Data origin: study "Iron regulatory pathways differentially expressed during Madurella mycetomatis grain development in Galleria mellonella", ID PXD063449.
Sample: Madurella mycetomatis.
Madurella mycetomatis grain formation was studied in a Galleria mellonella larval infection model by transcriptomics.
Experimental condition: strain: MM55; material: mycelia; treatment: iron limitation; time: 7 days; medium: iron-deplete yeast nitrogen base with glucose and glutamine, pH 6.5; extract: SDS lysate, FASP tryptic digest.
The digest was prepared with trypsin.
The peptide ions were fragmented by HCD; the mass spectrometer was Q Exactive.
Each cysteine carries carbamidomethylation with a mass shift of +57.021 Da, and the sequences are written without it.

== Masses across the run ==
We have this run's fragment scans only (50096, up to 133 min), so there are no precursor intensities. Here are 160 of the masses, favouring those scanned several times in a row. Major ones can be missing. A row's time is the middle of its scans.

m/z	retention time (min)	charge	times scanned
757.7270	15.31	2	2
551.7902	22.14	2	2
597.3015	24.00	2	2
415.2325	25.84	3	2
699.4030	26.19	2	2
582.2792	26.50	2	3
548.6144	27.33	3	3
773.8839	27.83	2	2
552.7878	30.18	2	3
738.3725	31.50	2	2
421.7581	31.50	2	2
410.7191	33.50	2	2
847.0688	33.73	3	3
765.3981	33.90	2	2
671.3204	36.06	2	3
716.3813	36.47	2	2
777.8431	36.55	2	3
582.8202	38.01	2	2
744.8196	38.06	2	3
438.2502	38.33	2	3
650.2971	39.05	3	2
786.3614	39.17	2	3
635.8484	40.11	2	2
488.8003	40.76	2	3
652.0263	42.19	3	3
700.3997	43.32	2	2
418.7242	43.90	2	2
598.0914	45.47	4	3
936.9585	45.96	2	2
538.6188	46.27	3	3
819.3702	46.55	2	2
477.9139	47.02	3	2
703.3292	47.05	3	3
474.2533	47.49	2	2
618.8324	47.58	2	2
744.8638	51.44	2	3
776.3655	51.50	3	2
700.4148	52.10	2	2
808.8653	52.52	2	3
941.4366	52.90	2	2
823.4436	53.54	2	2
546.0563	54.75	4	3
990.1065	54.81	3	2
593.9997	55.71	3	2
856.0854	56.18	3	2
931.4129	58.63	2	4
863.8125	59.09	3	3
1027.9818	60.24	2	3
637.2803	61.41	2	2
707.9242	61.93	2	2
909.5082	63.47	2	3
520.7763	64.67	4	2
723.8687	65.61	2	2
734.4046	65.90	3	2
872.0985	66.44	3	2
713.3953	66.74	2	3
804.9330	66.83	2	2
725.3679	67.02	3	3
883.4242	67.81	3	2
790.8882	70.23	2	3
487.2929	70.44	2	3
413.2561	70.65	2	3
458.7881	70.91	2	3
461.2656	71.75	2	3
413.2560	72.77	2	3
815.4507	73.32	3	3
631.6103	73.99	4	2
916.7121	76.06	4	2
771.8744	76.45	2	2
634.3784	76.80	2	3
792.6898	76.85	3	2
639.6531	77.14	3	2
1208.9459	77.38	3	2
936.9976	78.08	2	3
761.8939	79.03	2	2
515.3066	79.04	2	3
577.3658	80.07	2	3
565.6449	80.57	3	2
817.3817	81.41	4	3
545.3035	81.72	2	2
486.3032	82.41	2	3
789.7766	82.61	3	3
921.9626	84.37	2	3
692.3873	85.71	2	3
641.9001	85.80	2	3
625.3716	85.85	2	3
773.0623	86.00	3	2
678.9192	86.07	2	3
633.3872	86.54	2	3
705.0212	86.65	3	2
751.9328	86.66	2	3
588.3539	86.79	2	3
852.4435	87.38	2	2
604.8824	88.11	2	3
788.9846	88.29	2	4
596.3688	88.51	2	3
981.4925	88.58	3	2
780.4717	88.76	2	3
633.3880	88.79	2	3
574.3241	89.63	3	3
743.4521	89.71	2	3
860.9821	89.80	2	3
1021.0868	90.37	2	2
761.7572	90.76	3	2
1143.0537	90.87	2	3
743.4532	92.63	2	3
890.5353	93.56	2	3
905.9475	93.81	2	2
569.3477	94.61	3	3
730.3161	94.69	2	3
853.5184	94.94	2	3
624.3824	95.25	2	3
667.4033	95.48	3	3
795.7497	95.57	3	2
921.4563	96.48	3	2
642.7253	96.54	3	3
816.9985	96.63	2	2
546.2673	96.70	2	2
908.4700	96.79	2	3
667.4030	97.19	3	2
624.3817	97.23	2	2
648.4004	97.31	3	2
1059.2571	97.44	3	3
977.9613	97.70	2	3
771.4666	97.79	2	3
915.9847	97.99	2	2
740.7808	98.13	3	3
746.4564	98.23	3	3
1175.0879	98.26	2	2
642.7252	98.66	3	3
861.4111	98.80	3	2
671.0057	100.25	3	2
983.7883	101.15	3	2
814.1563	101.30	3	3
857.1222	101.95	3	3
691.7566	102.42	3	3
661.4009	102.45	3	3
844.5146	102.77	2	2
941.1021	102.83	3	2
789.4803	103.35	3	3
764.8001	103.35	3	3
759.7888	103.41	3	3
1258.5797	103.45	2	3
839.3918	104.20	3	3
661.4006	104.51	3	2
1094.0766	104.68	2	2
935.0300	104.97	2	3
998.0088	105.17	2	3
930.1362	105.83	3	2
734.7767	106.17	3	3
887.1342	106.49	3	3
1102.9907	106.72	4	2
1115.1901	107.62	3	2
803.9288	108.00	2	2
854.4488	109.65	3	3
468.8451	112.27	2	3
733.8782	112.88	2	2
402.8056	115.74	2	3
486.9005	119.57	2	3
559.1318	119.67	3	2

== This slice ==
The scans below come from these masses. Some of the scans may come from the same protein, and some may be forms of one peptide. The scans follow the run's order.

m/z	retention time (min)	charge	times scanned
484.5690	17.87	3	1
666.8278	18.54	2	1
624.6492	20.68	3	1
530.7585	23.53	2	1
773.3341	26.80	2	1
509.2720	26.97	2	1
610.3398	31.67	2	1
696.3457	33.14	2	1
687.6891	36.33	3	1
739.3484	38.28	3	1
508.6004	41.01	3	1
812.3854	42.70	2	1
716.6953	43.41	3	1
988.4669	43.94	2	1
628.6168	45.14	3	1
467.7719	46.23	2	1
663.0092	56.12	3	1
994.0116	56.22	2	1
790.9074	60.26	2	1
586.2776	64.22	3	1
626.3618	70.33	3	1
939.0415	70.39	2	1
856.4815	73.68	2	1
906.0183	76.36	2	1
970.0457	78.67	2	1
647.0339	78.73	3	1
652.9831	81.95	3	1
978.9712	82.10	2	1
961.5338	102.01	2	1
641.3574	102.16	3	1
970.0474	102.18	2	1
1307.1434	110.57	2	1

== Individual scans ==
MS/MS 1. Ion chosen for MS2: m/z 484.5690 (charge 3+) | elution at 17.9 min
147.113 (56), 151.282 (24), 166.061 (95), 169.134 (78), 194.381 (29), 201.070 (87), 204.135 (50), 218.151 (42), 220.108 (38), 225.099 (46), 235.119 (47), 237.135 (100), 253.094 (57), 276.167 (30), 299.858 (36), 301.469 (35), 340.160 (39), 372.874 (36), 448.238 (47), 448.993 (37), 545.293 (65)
Suggested sequence: VHM[Oxidation]LTGDHPETAK
Assignment confidence: fairly confident, 90%
Protein: P-type Na(+) transporter (MMYC01_202204, A0A175WDK3)
Assignments:
b2	237.135
y5	545.293
y1	147.113
y4	448.238
y2	218.151

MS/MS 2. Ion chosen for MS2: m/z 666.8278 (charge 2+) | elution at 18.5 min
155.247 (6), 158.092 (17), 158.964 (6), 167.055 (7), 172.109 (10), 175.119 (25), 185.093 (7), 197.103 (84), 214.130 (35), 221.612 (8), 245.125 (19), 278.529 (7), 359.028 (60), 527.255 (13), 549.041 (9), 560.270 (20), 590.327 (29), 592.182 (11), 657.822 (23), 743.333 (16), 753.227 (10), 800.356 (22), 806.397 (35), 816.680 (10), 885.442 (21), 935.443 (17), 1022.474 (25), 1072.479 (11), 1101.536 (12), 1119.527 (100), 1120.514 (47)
Suggested sequence: GRPSESEGLSASR
Assignment confidence: confident, 99%
Protein: Developmental regulator flbA (MMYC01_208962, A0A175VRL4)
Assignments:
y11	1119.527
b2-NH3	197.103
y8	806.397
b2	214.130
y6	590.327
y10	1022.474
y1	175.119
prec-H2O^2	657.822
b8	800.356
y11^2	560.270
y2-NH3	245.125
y1-NH3	158.092
y9	935.443
b7	743.333
b5	527.255
int. PS	185.093

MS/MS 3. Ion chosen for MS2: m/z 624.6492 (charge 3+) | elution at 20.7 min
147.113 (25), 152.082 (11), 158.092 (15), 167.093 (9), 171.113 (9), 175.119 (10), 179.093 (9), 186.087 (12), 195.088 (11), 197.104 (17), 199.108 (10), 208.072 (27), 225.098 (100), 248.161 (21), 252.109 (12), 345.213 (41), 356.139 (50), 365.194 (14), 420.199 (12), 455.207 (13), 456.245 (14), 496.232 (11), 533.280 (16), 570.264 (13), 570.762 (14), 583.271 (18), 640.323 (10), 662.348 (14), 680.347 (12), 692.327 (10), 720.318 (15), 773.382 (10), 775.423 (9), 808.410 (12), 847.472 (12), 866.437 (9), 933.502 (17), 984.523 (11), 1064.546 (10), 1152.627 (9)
Suggested sequence: SHMVQHPAHNLFQPTK
Assignment confidence: confident, 99%
Protein: Developmental regulator flbA (MMYC01_208962, A0A175VRL4)
Assignments:
b2	225.098
b3	356.139
y3	345.213
y1	147.113
y2	248.161
b5	583.271
a2	197.104
int. PAHNL	533.280
b6	720.318
y4-NH3	456.245
int. VQH	365.194
b10^2 iso1	570.762
b4	455.207
b10^2	570.264
y7	847.472
int. PAHNLF	680.347
int. PAHN	420.199
int. HN	252.109
int. HMVQ	496.232
y8	984.523
a6	692.327
int. PT	199.108
y10	1152.627
int. PT-CO	171.113

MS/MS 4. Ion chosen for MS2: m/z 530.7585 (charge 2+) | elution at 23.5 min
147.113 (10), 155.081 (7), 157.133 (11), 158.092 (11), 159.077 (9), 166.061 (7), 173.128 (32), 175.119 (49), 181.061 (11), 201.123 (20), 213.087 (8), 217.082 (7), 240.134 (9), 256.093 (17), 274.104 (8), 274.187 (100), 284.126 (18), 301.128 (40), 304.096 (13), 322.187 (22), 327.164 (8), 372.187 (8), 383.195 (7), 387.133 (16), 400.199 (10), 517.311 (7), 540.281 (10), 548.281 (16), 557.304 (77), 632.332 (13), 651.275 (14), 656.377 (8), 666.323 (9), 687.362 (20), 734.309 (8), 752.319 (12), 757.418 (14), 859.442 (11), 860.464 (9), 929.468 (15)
Suggested sequence: MGDTVPADVR
Assignment confidence: confident, 99%
Protein: P-type Na(+) transporter (MMYC01_202204, A0A175WDK3)
Assignments:
y2	274.187
y5	557.304
y1	175.119
int. TV-CO	173.128
int. TV	201.123
int. PAD	284.126
int. GDT-H2O	256.093
b4-H2O	387.133
y9	929.468
y7	757.418
b3	304.096
y1-NH3	158.092
y5-NH3	540.281
int. GDT	274.104
y6	656.377
y3-NH3	372.187
int. DT	217.082
int. VPAD	383.195

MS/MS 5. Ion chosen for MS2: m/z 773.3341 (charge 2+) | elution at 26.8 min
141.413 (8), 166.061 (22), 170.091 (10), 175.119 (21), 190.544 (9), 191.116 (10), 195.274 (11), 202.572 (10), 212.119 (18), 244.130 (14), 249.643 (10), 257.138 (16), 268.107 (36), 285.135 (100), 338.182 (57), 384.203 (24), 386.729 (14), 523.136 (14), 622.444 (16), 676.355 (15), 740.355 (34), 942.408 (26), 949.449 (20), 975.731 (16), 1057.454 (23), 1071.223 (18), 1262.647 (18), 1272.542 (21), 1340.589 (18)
Suggested sequence: SSVGSADSDSLSDYR
Assignment confidence: fairly confident, 90%
Protein: Developmental regulator flbA (MMYC01_208962, A0A175VRL4)
Assignments:
y2	338.182
y6	740.355
y8	942.408
y9	1057.454
y12	1272.542
y1	175.119
int. SVG	244.130

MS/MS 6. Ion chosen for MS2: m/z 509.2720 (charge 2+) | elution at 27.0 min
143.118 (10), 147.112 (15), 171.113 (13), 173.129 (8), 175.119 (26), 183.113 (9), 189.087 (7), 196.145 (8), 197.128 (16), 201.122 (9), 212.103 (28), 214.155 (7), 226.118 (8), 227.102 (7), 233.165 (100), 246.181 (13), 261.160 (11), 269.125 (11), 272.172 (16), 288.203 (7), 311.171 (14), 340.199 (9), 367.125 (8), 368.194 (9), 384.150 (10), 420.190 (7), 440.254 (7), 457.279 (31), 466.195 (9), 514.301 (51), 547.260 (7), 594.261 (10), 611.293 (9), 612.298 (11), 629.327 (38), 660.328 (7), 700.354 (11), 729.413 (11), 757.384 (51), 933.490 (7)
Suggested sequence: FIGAN[Deamidated]GPNVK
Assignment confidence: confident, 99%
Protein: Developmental regulator flbA (MMYC01_208962, A0A175VRL4)
Assignments:
a2	233.165
y5	514.301
y8	757.384
y6	629.327
y4	457.279
int. PN	212.103
y1	147.112
int. PNV	311.171
y2	246.181
int. IG	171.113
b2	261.160
y6-NH3	612.298
int. GPN	269.125
y7	700.354
int. IG-CO	143.118
int. N[Deamidated]GPN	384.150
int. GPNV	368.194
y4-NH3	440.254

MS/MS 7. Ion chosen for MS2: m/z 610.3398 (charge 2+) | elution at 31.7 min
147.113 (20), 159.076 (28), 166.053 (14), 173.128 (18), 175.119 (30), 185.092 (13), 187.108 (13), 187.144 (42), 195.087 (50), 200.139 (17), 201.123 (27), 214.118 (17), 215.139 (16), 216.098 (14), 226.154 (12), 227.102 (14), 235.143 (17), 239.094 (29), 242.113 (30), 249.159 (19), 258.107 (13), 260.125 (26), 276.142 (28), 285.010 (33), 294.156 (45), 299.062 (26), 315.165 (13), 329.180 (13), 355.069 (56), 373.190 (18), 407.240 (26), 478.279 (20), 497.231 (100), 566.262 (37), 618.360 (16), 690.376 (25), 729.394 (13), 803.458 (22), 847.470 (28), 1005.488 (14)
Suggested sequence: TGTLTQGAMIVK
Assignment confidence: fairly confident, 90%
Protein: P-type Na(+) transporter (MMYC01_202204, A0A175WDK3)
Assignments:
b3-H2O	242.113
b2	159.076
y8	847.470
b3	260.125
y1	147.113
y6	618.360
y7-NH3	729.394

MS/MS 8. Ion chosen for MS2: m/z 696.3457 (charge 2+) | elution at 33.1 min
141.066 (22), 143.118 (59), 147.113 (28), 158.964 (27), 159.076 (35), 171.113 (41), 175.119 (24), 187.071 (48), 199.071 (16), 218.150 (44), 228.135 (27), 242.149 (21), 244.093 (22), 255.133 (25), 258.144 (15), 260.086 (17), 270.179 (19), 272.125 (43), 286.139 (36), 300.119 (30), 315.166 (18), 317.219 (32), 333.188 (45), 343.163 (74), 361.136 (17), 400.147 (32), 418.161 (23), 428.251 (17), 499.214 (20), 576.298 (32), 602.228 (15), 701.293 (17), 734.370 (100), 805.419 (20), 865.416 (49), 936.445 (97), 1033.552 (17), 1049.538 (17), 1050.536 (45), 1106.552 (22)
Suggested sequence: ADVGIAMGTGSDVAK
Assignment confidence: confident, 99%
Protein: P-type Na(+) transporter (MMYC01_202204, A0A175WDK3)
Assignments:
y8	734.370
y10	936.445
b4	343.163
int. GI-CO	143.118
y9	865.416
b2	187.071
y2	218.150
int. DVG	272.125
int. GI	171.113
b3	286.139
a2	159.076
y6	576.298
y3	317.219
y1	147.113
y12	1106.552
int. GIA	242.149
int. VGI	270.179
a4	315.166
y11	1049.538
int. GSD	260.086
int. TGSD	361.136
a3	258.144

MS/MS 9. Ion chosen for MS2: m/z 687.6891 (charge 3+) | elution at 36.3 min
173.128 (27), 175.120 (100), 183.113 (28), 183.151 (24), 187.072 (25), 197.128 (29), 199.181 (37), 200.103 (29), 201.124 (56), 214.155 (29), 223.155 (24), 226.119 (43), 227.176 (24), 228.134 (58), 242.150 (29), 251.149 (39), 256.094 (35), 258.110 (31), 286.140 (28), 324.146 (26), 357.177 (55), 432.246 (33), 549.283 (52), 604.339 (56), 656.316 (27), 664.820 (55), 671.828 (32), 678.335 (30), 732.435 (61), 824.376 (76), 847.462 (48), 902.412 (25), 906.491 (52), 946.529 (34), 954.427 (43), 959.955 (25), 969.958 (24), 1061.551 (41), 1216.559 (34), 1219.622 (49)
Suggested sequence: VQEVEGSLGTDVDKGLTSAR
Assignment confidence: fairly confident, 90%
Protein: P-type Na(+) transporter (MMYC01_202204, A0A175WDK3)
Assignments:
y1	175.120
y7	732.435
b2	228.134
y6	604.339
b3	357.177
y12	1219.622
y8	847.462
y10	1061.551
y9	946.529
int. VEG	286.140

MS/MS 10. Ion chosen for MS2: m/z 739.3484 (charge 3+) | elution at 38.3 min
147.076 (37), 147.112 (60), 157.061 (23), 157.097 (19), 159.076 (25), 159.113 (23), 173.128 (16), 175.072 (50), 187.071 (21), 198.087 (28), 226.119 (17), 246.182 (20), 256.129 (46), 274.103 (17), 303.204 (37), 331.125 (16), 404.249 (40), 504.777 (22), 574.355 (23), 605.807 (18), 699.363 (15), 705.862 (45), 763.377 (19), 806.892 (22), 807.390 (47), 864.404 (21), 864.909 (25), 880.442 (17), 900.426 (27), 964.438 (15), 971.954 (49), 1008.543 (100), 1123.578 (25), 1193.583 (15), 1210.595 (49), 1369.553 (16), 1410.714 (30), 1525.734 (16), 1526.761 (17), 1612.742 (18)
Suggested sequence: SSVGSADSDSLSDYRDGLTGVK
Assignment confidence: confident, 99%
Protein: Developmental regulator flbA (MMYC01_208962, A0A175VRL4)
Assignments:
y9	1008.543
y1	147.112
b2	175.072
y11	1210.595
y19^2	971.954
b3-H2O	256.129
y13^2	705.862
y4	404.249
a2	147.076
y3	303.204
y13	1410.714
int. SA	159.076
y10	1123.578
y16^2 iso1	864.909
y6	574.355
b2-H2O	157.061
y9^2	504.777
y15^2	806.892
int. AD	187.071
y16^2	864.404
y2	246.182
y14^2	763.377
int. VG	157.097
y11^2	605.807
int. SAD	274.103
y14	1525.734
int. GSAD	331.125
y11-NH3	1193.583

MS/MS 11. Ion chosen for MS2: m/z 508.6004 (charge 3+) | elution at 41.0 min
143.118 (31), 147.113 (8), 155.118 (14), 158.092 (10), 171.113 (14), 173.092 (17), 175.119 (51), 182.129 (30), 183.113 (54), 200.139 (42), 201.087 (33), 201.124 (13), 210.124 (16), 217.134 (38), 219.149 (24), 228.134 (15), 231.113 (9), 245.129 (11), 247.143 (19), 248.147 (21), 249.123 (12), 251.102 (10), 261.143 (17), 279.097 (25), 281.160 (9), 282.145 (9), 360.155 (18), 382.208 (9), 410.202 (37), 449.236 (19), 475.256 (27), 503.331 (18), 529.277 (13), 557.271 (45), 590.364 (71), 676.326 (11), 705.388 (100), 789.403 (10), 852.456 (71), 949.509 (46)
Suggested sequence: QVAEFPFDSSIKR
Assignment confidence: confident, 99%
Protein: P-type Na(+) transporter (MMYC01_202204, A0A175WDK3)
Assignments:
y6	705.388
y5	590.364
y7	852.456
int. SI-H2O	183.113
y1	175.119
y8	949.509
b5-H2O	557.271
a2	200.139
int. FP-CO	217.134
b4-H2O	410.202
int. AE	201.087
int. VA-CO	143.118
y8^2	475.256
int. PFD	360.155
y4	503.331
int. AE-CO	173.092
b2-H2O	210.124
b2	228.134
int. VA	171.113
int. SI	201.124
int. FP	245.129
y1-NH3	158.092
b3-NH3	282.145
b3-H2O	281.160

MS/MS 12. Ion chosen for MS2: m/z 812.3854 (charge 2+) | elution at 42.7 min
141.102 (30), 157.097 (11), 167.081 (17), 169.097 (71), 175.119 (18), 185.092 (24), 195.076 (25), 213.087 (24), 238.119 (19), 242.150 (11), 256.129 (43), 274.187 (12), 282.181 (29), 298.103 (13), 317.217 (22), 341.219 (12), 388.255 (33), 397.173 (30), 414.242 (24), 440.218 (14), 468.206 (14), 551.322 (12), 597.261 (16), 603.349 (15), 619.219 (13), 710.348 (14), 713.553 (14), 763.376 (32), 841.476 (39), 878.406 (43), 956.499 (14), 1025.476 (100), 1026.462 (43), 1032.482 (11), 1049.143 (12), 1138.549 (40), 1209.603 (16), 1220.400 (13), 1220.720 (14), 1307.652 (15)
Suggested sequence: ETSPAIFDCSQAGIK
Assignment confidence: confident, 99%
Protein: P-type Na(+) transporter (MMYC01_202204, A0A175WDK3)
Assignments:
y9	1025.476
y8	878.406
int. SPA	256.129
y10	1138.549
y4	388.255
y7	763.376
b4-H2O	397.173
int. PAI	282.181
b2-H2O	213.087
y3	317.217
int. SPA-H2O	238.119
y11	1209.603
y6	603.349
b5-H2O	468.206
int. AGI	242.150

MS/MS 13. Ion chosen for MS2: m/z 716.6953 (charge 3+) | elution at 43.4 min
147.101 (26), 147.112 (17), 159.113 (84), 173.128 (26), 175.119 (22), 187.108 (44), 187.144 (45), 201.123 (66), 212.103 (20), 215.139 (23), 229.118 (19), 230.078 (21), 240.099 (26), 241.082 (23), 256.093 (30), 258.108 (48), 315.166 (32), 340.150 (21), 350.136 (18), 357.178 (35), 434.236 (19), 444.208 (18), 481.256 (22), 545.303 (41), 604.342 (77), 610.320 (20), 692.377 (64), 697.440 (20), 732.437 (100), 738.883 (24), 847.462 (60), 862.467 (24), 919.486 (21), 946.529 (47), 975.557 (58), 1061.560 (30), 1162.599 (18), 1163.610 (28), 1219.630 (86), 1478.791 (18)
Compared with scan 9, this peptide measures about 87.02 Da heavier. The peaks in common include that scan's y1, y6, y7, y8, y9, y10 and y12.
Suggested sequence: SVQEVEGSLGTDVDKGLTSAR
Assignment confidence: confident, 99%
Protein: P-type Na(+) transporter (MMYC01_202204, A0A175WDK3)
Assignments:
y7	732.437
y12	1219.630
a2	159.113
y6	604.342
int. SL	201.123
y8	847.462
int. QE	258.108
y9	946.529
int. LT-CO	187.144
b2	187.108
int. VQE	357.178
b3	315.166
y10	1061.560
int. QE-H2O	240.099
int. SL-CO	173.128
y15^2	738.883
int. LT	215.139
y1	175.119
y12^2	610.320
y4	434.236
int. EV	229.118
b4	444.208
y11	1162.599

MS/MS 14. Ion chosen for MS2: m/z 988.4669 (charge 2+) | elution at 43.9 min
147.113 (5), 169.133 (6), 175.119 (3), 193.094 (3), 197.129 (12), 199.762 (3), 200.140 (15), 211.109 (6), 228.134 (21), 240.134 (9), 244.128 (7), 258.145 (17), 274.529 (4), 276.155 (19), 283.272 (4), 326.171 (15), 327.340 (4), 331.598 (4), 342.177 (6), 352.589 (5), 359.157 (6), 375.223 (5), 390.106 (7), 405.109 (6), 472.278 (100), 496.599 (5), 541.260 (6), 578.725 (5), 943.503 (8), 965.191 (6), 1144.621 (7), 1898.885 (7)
Suggested sequence: NLNCDESSLTGEAIPVEK
Assignment confidence: fairly confident, 90%
Protein: P-type Na(+) transporter (MMYC01_202204, A0A175WDK3)
Assignments:
y4	472.278
b2	228.134
y2	276.155
y2-H2O	258.145
int. PVE	326.171
a2	200.140
int. PV	197.129
y9	943.503
int. NCD	390.106
int. PV-CO	169.133
int. TGEA	359.157
int. CDE	405.109
b2-NH3	211.109
b3	342.177
y3	375.223
y1	147.113

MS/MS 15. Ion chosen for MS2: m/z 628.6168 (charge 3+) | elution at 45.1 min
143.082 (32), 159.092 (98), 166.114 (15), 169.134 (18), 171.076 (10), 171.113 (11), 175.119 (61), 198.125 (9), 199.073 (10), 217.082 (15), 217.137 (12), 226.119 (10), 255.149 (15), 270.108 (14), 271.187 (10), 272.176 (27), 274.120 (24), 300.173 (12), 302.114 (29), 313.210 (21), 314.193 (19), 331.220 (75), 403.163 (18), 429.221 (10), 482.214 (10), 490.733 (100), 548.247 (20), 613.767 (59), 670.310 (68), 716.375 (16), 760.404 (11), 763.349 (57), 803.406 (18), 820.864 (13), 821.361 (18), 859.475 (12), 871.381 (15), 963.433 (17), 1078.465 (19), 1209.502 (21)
Suggested sequence: AATDWLMDCSSTVDRR
Assignment confidence: confident, 99%
Protein: Developmental regulator flbA (MMYC01_208962, A0A175VRL4)
Assignments:
y8^2	490.733
W immonium	159.092
y2	331.220
y11^2	670.310
y1	175.119
y10^2	613.767
y12^2	763.349
b2	143.082
int. DW	302.114
int. WL-CO	272.176
int. DW-CO	274.120
y10-NH3	1209.502
y2-H2O	313.210
y9^2	548.247
y2-NH3	314.193
y9-NH3	1078.465
int. TDW	403.163
y13^2 iso1	821.361
y7-NH3	803.406
y8-NH3	963.433
y6-NH3	716.375
int. TD	217.082
y2^2	166.114
y14^2	871.381
y13^2	820.864
int. WL	300.173
int. TD-H2O	199.073
b3-H2O	226.119
y3-NH3	429.221

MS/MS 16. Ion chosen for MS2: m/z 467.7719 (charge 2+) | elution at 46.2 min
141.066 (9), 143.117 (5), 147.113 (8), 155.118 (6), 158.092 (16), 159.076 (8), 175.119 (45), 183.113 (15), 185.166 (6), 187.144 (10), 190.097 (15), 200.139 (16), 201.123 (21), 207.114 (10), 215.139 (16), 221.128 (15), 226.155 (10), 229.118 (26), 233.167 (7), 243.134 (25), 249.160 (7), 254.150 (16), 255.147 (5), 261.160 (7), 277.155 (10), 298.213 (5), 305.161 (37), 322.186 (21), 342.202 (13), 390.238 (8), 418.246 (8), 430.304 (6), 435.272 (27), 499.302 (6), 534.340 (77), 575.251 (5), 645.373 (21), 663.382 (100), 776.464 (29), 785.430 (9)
Suggested sequence: GTIEVIFR
Assignment confidence: confident, 99%
Protein: Developmental regulator flbA (MMYC01_208962, A0A175VRL4)
Assignments:
y5	663.382
y4	534.340
y1	175.119
y2-NH3	305.161
y6	776.464
y3	435.272
int. EV	229.118
int. IE	243.134
int. EV-CO	201.123
y2	322.186
y5-H2O	645.373
int. TI	215.139
y1-NH3	158.092
b3-H2O	254.150
int. IEV	342.202
int. TI-CO	187.144
b2-H2O	141.066
b2	159.076
y3-NH3	418.246
int. IF-CO	233.167
int. IF	261.160

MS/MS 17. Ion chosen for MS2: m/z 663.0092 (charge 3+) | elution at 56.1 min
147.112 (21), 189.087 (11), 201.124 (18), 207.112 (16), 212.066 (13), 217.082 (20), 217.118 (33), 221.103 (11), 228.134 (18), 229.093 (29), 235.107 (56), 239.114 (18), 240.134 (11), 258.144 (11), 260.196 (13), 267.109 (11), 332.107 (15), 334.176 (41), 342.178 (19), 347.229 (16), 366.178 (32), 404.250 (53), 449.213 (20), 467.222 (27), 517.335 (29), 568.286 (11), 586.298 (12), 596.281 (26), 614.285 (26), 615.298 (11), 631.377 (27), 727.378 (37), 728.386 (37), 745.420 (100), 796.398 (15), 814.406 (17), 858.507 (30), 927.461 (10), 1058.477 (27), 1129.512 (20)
Suggested sequence: VEHTFLSEDAINNLGSLK
Assignment confidence: confident, 99%
Protein: Developmental regulator flbA (MMYC01_208962, A0A175VRL4)
Assignments:
y7	745.420
y4	404.250
y7-NH3	728.386
b6	727.378
b3	366.178
y8	858.507
y5	517.335
int. NN	229.093
y6	631.377
b9	1058.477
b4	467.222
b5-H2O	596.281
b5	614.285
y1	147.112
int. SE	217.082
b4-H2O	449.213
b10	1129.512
int. INN	342.178
a2	201.124
int. IN	228.134
int. HT	239.114
b7	814.406
y3	347.229
b7-H2O	796.398
int. SED	332.107
y2	260.196
a5	586.298
int. EH	267.109
int. SE-CO	189.087
int. HT-H2O	221.103
int. LGS-H2O	240.134
int. LGS	258.144

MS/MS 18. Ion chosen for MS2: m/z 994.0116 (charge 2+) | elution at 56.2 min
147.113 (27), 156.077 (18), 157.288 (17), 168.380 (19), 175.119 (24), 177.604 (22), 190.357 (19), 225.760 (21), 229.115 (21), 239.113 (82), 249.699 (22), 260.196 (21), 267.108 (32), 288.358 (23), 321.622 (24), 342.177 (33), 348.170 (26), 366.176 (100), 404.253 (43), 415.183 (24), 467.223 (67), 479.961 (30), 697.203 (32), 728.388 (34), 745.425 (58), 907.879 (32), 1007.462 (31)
The same neutral mass as scan 17, in a different charge state and at about the same time. Recurring here: that scan's b3, b4, y1, y2, y4 and y7.
Suggested sequence: VEHTFLSEDAINNLGSLK
Assignment confidence: fairly confident, 90%
Protein: Developmental regulator flbA (MMYC01_208962, A0A175VRL4)
Assignments:
b3	366.176
int. HT	239.113
b4	467.223
y7	745.425
y4	404.253
y7-NH3	728.388
int. INN	342.177
int. EH	267.108
y1	147.113
b3-H2O	348.170
y2	260.196
b2	229.115

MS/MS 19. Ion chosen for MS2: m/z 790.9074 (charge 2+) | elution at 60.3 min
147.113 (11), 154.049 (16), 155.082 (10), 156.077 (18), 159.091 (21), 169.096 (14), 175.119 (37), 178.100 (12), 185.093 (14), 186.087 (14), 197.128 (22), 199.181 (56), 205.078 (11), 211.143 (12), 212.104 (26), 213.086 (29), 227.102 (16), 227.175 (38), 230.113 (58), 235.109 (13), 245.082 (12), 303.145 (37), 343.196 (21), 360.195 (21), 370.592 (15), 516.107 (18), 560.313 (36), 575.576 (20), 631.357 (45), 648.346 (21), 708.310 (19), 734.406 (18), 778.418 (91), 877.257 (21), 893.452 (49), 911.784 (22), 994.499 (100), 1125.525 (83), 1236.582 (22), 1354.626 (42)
Suggested sequence: ILTQMTDFASLGQR
Assignment confidence: confident, 99%
Protein: P-type Na(+) transporter (MMYC01_202204, A0A175WDK3)
Assignments:
y9	994.499
y7	778.418
y10	1125.525
int. TQ	230.113
a2	199.181
y8	893.452
y6	631.357
y12	1354.626
b2	227.175
y1	175.119
y5	560.313
int. TQ-H2O	212.104
y11-NH3	1236.582
y3	360.195
int. LTQ	343.196
int. GQ	186.087

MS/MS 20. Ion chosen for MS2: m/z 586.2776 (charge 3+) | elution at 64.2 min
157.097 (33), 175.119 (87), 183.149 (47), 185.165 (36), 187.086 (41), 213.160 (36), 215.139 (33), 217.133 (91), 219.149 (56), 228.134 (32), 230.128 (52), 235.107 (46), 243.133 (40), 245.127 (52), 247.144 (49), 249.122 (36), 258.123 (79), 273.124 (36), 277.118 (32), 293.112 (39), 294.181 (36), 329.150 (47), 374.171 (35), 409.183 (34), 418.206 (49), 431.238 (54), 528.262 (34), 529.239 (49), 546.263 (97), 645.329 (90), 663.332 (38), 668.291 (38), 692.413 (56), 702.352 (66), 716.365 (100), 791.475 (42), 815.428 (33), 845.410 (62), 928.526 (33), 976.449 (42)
Suggested sequence: FVEYELMEAVQQDR
Assignment confidence: confident, 99%
Protein: Developmental regulator flbA (MMYC01_208962, A0A175VRL4)
Assignments:
y6	716.365
y4	546.263
y5	645.329
y1	175.119
y7	845.410
a2	219.149
y3	418.206
b2	247.144
y4-NH3	529.239
y8	976.449
b5	668.291
int. ELM	374.171

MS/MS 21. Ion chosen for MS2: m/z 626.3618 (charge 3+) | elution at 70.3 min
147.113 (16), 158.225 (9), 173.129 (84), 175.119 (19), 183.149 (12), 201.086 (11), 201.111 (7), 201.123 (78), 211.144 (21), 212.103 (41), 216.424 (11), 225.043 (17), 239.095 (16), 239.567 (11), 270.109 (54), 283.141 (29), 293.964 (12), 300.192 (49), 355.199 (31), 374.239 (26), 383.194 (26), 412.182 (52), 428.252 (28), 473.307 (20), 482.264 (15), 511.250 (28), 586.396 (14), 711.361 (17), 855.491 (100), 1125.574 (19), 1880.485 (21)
Suggested sequence: TVVIPNAEVVPGDIVNLK
Assignment confidence: fairly confident, 90%
Protein: P-type Na(+) transporter (MMYC01_202204, A0A175WDK3)
Assignments:
y8	855.491
a2	173.129
b2	201.123
int. PGD	270.109
int. PNAE	412.182
b3	300.192
int. PN	212.103
int. PNA	283.141
int. PNAEV	511.250
y8^2	428.252
int. PGDI	383.194
y3	374.239
int. IP	211.144
y4	473.307
y1	147.113
int. PGDIV	482.264
y5	586.396
int. IP-CO	183.149
int. AE	201.086

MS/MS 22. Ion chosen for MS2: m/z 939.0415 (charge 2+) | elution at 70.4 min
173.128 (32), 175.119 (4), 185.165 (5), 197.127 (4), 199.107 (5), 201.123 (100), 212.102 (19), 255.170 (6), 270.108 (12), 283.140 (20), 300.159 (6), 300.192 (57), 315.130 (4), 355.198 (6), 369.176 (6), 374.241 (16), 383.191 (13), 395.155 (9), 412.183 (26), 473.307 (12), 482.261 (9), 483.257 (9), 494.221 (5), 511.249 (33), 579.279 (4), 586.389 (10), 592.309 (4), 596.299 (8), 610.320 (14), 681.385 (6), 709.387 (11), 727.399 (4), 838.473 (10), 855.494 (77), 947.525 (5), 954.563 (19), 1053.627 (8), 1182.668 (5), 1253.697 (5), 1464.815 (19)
The same neutral mass as scan 21, in a different charge state and at about the same time. The peaks in common include scan 21's b2, b3, y3, y4, y5 and y8.
Suggested sequence: TVVIPNAEVVPGDIVNLK
Assignment confidence: confident, 99%
Protein: P-type Na(+) transporter (MMYC01_202204, A0A175WDK3)
Assignments:
b2	201.123
y8	855.494
b3	300.192
int. PNAEV	511.249
a2	173.128
int. PNAE	412.183
int. PNA	283.140
int. PN	212.102
y14	1464.815
y9	954.563
y3	374.241
int. PNAEVV	610.320
int. PGDI	383.191
int. PGD	270.108
y4	473.307
y5	586.389
y8-NH3	838.473
int. PGDIV	482.261
y10	1053.627
int. VPGD	369.176
y12	1253.697
y11	1182.668
int. VP	197.127
int. NAE	315.130

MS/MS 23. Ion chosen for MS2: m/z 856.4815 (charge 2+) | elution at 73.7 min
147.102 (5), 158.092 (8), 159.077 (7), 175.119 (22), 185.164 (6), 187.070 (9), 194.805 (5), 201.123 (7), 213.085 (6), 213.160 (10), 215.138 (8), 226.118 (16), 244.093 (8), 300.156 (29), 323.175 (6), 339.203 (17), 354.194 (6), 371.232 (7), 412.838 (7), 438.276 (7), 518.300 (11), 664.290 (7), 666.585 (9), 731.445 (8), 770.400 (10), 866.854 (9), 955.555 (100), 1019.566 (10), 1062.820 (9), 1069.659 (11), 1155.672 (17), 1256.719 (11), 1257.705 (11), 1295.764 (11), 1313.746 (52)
Suggested sequence: ADLVGTSLPQLVTLER
Assignment confidence: confident, 99%
Protein: Developmental regulator flbA (MMYC01_208962, A0A175VRL4)
Assignments:
y8	955.555
y12	1313.746
b3	300.156
y1	175.119
y10	1155.672
int. LPQ	339.203
int. PQ	226.118
y11	1256.719
y4	518.300
int. LV	213.160
b2	187.070
int. TL	215.138
y1-NH3	158.092
a2	159.077
int. SL	201.123
int. LV-CO	185.164

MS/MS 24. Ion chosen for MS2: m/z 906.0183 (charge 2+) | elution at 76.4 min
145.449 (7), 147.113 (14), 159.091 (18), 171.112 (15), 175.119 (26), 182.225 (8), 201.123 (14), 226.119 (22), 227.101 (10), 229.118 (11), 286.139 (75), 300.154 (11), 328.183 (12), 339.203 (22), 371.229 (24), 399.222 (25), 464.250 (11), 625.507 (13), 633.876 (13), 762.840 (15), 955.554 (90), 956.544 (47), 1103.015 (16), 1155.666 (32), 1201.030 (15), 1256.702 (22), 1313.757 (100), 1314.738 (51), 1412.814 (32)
Relative to scan 23, this peptide measures about 99.07 Da heavier. Recurring here: scan 23's y1, y8 and y10. Shifted by that mass: that scan's b2 to 286.139 (b3 here), b3 to 399.222 (b4 here), y12 to 1412.814 (y13 here).
Suggested sequence: VADLVGTSLPQLVTLER
Assignment confidence: confident, 99%
Protein: Developmental regulator flbA (MMYC01_208962, A0A175VRL4)
Assignments:
y8	955.554
b3	286.139
y13	1412.814
y10	1155.666
y1	175.119
b4	399.222
a4	371.229
int. PQ	226.119
int. LPQ	339.203
b2	171.112
int. SL	201.123
int. DL	229.118
int. ADL	300.154

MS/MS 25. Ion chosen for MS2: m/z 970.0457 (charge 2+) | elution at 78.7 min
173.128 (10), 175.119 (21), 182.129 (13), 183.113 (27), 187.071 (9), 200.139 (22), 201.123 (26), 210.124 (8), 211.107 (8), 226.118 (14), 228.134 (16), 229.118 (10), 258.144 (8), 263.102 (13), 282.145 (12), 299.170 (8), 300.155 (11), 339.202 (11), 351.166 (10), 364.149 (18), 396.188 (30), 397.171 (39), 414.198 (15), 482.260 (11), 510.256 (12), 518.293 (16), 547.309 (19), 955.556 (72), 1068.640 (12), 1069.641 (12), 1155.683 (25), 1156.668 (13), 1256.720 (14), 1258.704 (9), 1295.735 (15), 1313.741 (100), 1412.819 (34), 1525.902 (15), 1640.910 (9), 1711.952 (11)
Compared with scan 24, this peptide measures about 128.05 Da heavier. The peaks in common include scan 24's y1, y8 and y13. Moved by the same mass: that scan's b2 to 299.170 (b3 here), b3 to 414.198 (b4 here).
Suggested sequence: QVADLVGTSLPQLVTLER
Assignment confidence: confident, 99%
Protein: Developmental regulator flbA (MMYC01_208962, A0A175VRL4)
Assignments:
y12	1313.741
y8	955.556
b4-NH3	397.171
y13	1412.819
b4-H2O	396.188
int. SL-H2O	183.113
int. SL	201.123
a2	200.139
y1	175.119
b2	228.134
y4	518.293
y14	1525.902
y12-H2O	1295.735
b4	414.198
y11	1256.720
int. PQ	226.118
y9 iso1	1069.641
b3-NH3	282.145
y9	1068.640
b5-NH3	510.256
int. ADL	300.155
int. LPQ	339.202
y16	1711.952
int. DL	229.118
int. SL-CO	173.128
int. AD	187.071
y15	1640.910
b2-NH3	211.107
b2-H2O	210.124
b3	299.170
int. VGT	258.144

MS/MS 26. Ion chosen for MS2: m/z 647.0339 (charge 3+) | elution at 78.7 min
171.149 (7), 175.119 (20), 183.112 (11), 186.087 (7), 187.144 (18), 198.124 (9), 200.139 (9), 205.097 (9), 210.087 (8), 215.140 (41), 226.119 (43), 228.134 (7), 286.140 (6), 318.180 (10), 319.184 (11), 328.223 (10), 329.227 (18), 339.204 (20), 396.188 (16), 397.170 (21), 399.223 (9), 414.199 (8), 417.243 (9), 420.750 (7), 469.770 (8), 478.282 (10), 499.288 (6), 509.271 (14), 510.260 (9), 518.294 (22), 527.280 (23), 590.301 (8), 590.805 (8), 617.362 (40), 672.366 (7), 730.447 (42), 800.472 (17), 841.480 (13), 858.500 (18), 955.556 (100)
The same neutral mass as scan 25, in a different charge state and at about the same time. Shared peaks include scan 25's b2, b4, y1, y4 and y8.
Suggested sequence: QVADLVGTSLPQLVTLER
Assignment confidence: confident, 99%
Protein: Developmental regulator flbA (MMYC01_208962, A0A175VRL4)
Assignments:
y8	955.556
int. PQ	226.119
y6	730.447
int. TL	215.140
y5	617.362
b5	527.280
y4	518.294
b4-NH3	397.170
int. LPQ	339.204
y1	175.119
y7	858.500
int. TL-CO	187.144
b4-H2O	396.188
b5-H2O	509.271
y7-NH3	841.480
y8^2	478.282
a2	200.139
y3	417.243
b5-NH3	510.260
int. PQ-CO	198.124
int. VADL	399.223
b4	414.199
y8-NH3^2	469.770
y7-H2O^2	420.750
b2	228.134
a5	499.288
int. VAD	286.140

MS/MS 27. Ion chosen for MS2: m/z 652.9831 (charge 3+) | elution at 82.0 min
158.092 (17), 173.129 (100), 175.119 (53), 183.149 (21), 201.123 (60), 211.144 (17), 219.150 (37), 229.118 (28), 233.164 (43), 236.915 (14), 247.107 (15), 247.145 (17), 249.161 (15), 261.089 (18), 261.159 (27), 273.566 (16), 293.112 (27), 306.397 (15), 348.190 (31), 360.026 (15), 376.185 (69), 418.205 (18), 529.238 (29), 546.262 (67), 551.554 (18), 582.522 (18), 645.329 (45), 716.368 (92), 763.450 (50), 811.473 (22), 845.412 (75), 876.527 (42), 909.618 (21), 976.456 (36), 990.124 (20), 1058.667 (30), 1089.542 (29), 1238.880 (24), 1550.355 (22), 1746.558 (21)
Relative to scan 20, the neutral mass is about 200.12 Da heavier. The peaks in common include scan 20's y1, y3, y4, y5, y6, y7 and y8.
Suggested sequence: SLFVEYELMEAVQQDR
Assignment confidence: confident, 99%
Protein: Developmental regulator flbA (MMYC01_208962, A0A175VRL4)
Assignments:
a2	173.129
y6	716.368
y7	845.412
int. FVE	376.185
y4	546.262
b2	201.123
y1	175.119
y5	645.329
int. LF-CO	233.164
int. FV-CO	219.150
y8	976.456
b3	348.190
y9	1089.542
y4-NH3	529.238
int. VE	229.118
int. EY	293.112
int. LF	261.159
int. ME	261.089
y3	418.205
y1-NH3	158.092
int. FV	247.145

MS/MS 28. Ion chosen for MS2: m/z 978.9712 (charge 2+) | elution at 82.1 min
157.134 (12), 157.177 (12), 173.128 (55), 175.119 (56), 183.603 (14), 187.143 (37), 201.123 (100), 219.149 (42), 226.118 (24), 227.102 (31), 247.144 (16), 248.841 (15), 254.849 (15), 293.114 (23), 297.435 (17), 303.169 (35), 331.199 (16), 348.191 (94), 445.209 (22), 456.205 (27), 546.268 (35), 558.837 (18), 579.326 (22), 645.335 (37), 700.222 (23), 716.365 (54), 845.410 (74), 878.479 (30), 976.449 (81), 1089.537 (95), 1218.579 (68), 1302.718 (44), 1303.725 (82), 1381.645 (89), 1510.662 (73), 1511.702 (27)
Same neutral mass as scan 27, at another charge and at about the same time. Recurring here: that scan's b3, y1, y4, y5, y6, y7, y8 and y9.
Suggested sequence: SLFVEYELMEAVQQDR
Assignment confidence: confident, 99%
Protein: Developmental regulator flbA (MMYC01_208962, A0A175VRL4)
Assignments:
b2	201.123
y9	1089.537
b3	348.191
y11	1381.645
y8	976.449
y7	845.410
y10	1218.579
y1	175.119
a2	173.128
y6	716.365
int. FV-CO	219.149
y5	645.335
y4	546.268
int. EY	293.114
int. LMEA	445.209
int. FV	247.144

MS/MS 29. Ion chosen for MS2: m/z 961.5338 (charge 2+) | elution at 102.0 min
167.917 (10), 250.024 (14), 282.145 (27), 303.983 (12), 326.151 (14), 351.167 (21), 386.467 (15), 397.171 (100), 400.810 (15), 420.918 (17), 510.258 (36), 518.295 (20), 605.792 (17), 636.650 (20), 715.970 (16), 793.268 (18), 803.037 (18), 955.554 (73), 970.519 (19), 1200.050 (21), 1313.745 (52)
Against scan 25, the neutral mass is about 17.02 Da lighter. Recurring here: that scan's y4, y8 and y12. Shifted by that mass: scan 25's b3 to 282.145, b4 to 397.171.
Suggested sequence: [Gln->pyro-Glu]-QVADLVGTSLPQLVTLER
Assignment confidence: fairly confident, 90%
Protein: Developmental regulator flbA (MMYC01_208962, A0A175VRL4)
Assignments:
b4	397.171
y8	955.554
y12	1313.745
b5	510.258
b3	282.145
y4	518.295

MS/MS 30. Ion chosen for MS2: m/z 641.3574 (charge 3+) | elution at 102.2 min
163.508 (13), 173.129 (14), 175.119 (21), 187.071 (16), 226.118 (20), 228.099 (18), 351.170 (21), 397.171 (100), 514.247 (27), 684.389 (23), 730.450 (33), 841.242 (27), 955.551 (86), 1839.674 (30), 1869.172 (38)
Compared with scan 25, this peptide measures about 17.03 Da lighter. The peaks in common include that scan's y1 and y8. Moved by the same mass: that scan's b4 to 397.171.
Suggested sequence: [Gln->pyro-Glu]-QVADLVGTSLPQLVTLER
Assignment confidence: tentative, 60%
Not ruled out: anything else, tentative, 40%
Protein: Developmental regulator flbA (MMYC01_208962, A0A175VRL4), if the peptide is right
Assignments:
b4	397.171
y8	955.551
y6	730.450
y1	175.119
int. PQ	226.118
int. AD	187.071

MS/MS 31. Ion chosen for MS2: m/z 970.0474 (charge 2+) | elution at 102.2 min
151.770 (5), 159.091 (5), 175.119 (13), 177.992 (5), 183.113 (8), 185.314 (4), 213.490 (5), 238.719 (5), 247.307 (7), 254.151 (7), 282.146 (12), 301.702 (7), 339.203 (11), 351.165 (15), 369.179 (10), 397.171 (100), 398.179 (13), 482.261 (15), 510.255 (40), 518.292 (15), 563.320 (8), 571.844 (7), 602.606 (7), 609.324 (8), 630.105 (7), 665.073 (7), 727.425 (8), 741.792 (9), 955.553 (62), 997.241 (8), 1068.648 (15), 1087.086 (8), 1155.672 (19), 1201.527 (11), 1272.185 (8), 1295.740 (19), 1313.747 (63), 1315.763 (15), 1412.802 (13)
The same neutral mass as scan 26, in a different charge state, but 23 min later. Recurring here: that scan's y1, y4 and y8.
Suggested sequence: QVADLVGTSLPQLVTLER
Assignment confidence: fairly confident, 90%
Protein: Developmental regulator flbA (MMYC01_208962, A0A175VRL4)
Assignments:
b4-NH3	397.171
y12	1313.747
y8	955.553
b5-NH3	510.255
y12-H2O	1295.740
y10	1155.672
y4	518.292
y9	1068.648
y1	175.119
y13	1412.802
b3-NH3	282.146
int. LPQ	339.203
b6-NH3	609.324

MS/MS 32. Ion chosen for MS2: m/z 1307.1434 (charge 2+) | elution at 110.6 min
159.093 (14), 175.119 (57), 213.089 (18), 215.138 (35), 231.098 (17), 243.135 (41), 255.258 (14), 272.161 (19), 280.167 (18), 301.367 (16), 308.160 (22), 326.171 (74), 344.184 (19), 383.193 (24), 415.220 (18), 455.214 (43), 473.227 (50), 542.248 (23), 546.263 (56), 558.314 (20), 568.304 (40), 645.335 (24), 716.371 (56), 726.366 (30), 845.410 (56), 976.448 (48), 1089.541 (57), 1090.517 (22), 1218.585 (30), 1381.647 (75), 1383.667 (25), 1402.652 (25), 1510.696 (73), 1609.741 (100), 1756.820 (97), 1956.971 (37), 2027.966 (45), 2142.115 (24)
Against scan 28, the neutral mass is about 656.34 Da heavier. The peaks in common include that scan's y4, y5, y6, y7, y8, y9, y10 and y11.
Suggested sequence: ETIEIASLFVEYELMEAVQQDR
Assignment confidence: confident, 99%
Protein: Developmental regulator flbA (MMYC01_208962, A0A175VRL4)
Assignments:
y13	1609.741
y14	1756.820
y11	1381.647
b3-H2O	326.171
y12	1510.696
y1	175.119
y9	1089.541
y7	845.410
y4	546.263
y6	716.371
b4	473.227
y8	976.448
y17	2027.966
b4-H2O	455.214
int. IE	243.135
b5-H2O	568.304
y16	1956.971
int. TI	215.138
y10	1218.585
b7-H2O	726.366
y5	645.335
b3	344.184
int. IAS	272.161
b2-H2O	213.089
b2	231.098

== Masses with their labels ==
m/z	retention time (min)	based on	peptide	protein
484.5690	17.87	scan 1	VHM[Oxidation]LTGDHPETAK	P-type Na(+) transporter (A0A175WDK3)
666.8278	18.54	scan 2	GRPSESEGLSASR	Developmental regulator flbA (A0A175VRL4)
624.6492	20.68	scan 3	SHMVQHPAHNLFQPTK	Developmental regulator flbA (A0A175VRL4)
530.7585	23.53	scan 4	MGDTVPADVR	P-type Na(+) transporter (A0A175WDK3)
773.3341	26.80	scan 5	SSVGSADSDSLSDYR	Developmental regulator flbA (A0A175VRL4)
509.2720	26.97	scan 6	FIGAN[Deamidated]GPNVK	Developmental regulator flbA (A0A175VRL4)
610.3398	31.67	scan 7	TGTLTQGAMIVK	P-type Na(+) transporter (A0A175WDK3)
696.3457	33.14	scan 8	ADVGIAMGTGSDVAK	P-type Na(+) transporter (A0A175WDK3)
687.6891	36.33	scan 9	VQEVEGSLGTDVDKGLTSAR	P-type Na(+) transporter (A0A175WDK3)
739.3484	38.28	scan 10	SSVGSADSDSLSDYRDGLTGVK	Developmental regulator flbA (A0A175VRL4)
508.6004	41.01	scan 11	QVAEFPFDSSIKR	P-type Na(+) transporter (A0A175WDK3)
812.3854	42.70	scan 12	ETSPAIFDCSQAGIK	P-type Na(+) transporter (A0A175WDK3)
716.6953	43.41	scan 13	SVQEVEGSLGTDVDKGLTSAR	P-type Na(+) transporter (A0A175WDK3)
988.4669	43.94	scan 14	NLNCDESSLTGEAIPVEK	P-type Na(+) transporter (A0A175WDK3)
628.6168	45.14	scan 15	AATDWLMDCSSTVDRR	Developmental regulator flbA (A0A175VRL4)
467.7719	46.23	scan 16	GTIEVIFR	Developmental regulator flbA (A0A175VRL4)
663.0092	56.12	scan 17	VEHTFLSEDAINNLGSLK	Developmental regulator flbA (A0A175VRL4)
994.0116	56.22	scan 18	VEHTFLSEDAINNLGSLK	Developmental regulator flbA (A0A175VRL4)
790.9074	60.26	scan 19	ILTQMTDFASLGQR	P-type Na(+) transporter (A0A175WDK3)
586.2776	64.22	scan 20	FVEYELMEAVQQDR	Developmental regulator flbA (A0A175VRL4)
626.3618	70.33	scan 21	TVVIPNAEVVPGDIVNLK	P-type Na(+) transporter (A0A175WDK3)
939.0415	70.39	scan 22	TVVIPNAEVVPGDIVNLK	P-type Na(+) transporter (A0A175WDK3)
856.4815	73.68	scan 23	ADLVGTSLPQLVTLER	Developmental regulator flbA (A0A175VRL4)
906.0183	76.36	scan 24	VADLVGTSLPQLVTLER	Developmental regulator flbA (A0A175VRL4)
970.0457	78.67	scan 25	QVADLVGTSLPQLVTLER	Developmental regulator flbA (A0A175VRL4)
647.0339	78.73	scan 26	QVADLVGTSLPQLVTLER	Developmental regulator flbA (A0A175VRL4)
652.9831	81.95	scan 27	SLFVEYELMEAVQQDR	Developmental regulator flbA (A0A175VRL4)
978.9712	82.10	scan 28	SLFVEYELMEAVQQDR	Developmental regulator flbA (A0A175VRL4)
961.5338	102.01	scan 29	[Gln->pyro-Glu]-QVADLVGTSLPQLVTLER	Developmental regulator flbA (A0A175VRL4)
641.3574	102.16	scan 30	[Gln->pyro-Glu]-QVADLVGTSLPQLVTLER (uncertain)	Developmental regulator flbA (A0A175VRL4), if the peptide is right
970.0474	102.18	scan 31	QVADLVGTSLPQLVTLER	Developmental regulator flbA (A0A175VRL4)
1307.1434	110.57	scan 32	ETIEIASLFVEYELMEAVQQDR	Developmental regulator flbA (A0A175VRL4)

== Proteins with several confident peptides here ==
- Scans 1, 4, 7, 8, 9, 11, 12, 13, 14, 19, 21 and 22: 11 peptides of P-type Na(+) transporter (MMYC01_202204, A0A175WDK3). These scans cover residues 13-33, 130-157, 163-180, 354-365, 498-510, 565-578, 636-663 and 750-764 of its 1103 residues.
- Scans 2, 3, 5, 6, 10, 15, 16, 17, 18, 20, 23, 24, 25, 26, 27, 28, 29, 31 and 32: 14 peptides of Developmental regulator flbA (MMYC01_208962, A0A175VRL4). These scans cover residues 223-240, 326-343, 355-362, 364-395, 415-468 and 489-501 of its 688 residues. Scan 30 may belong here too.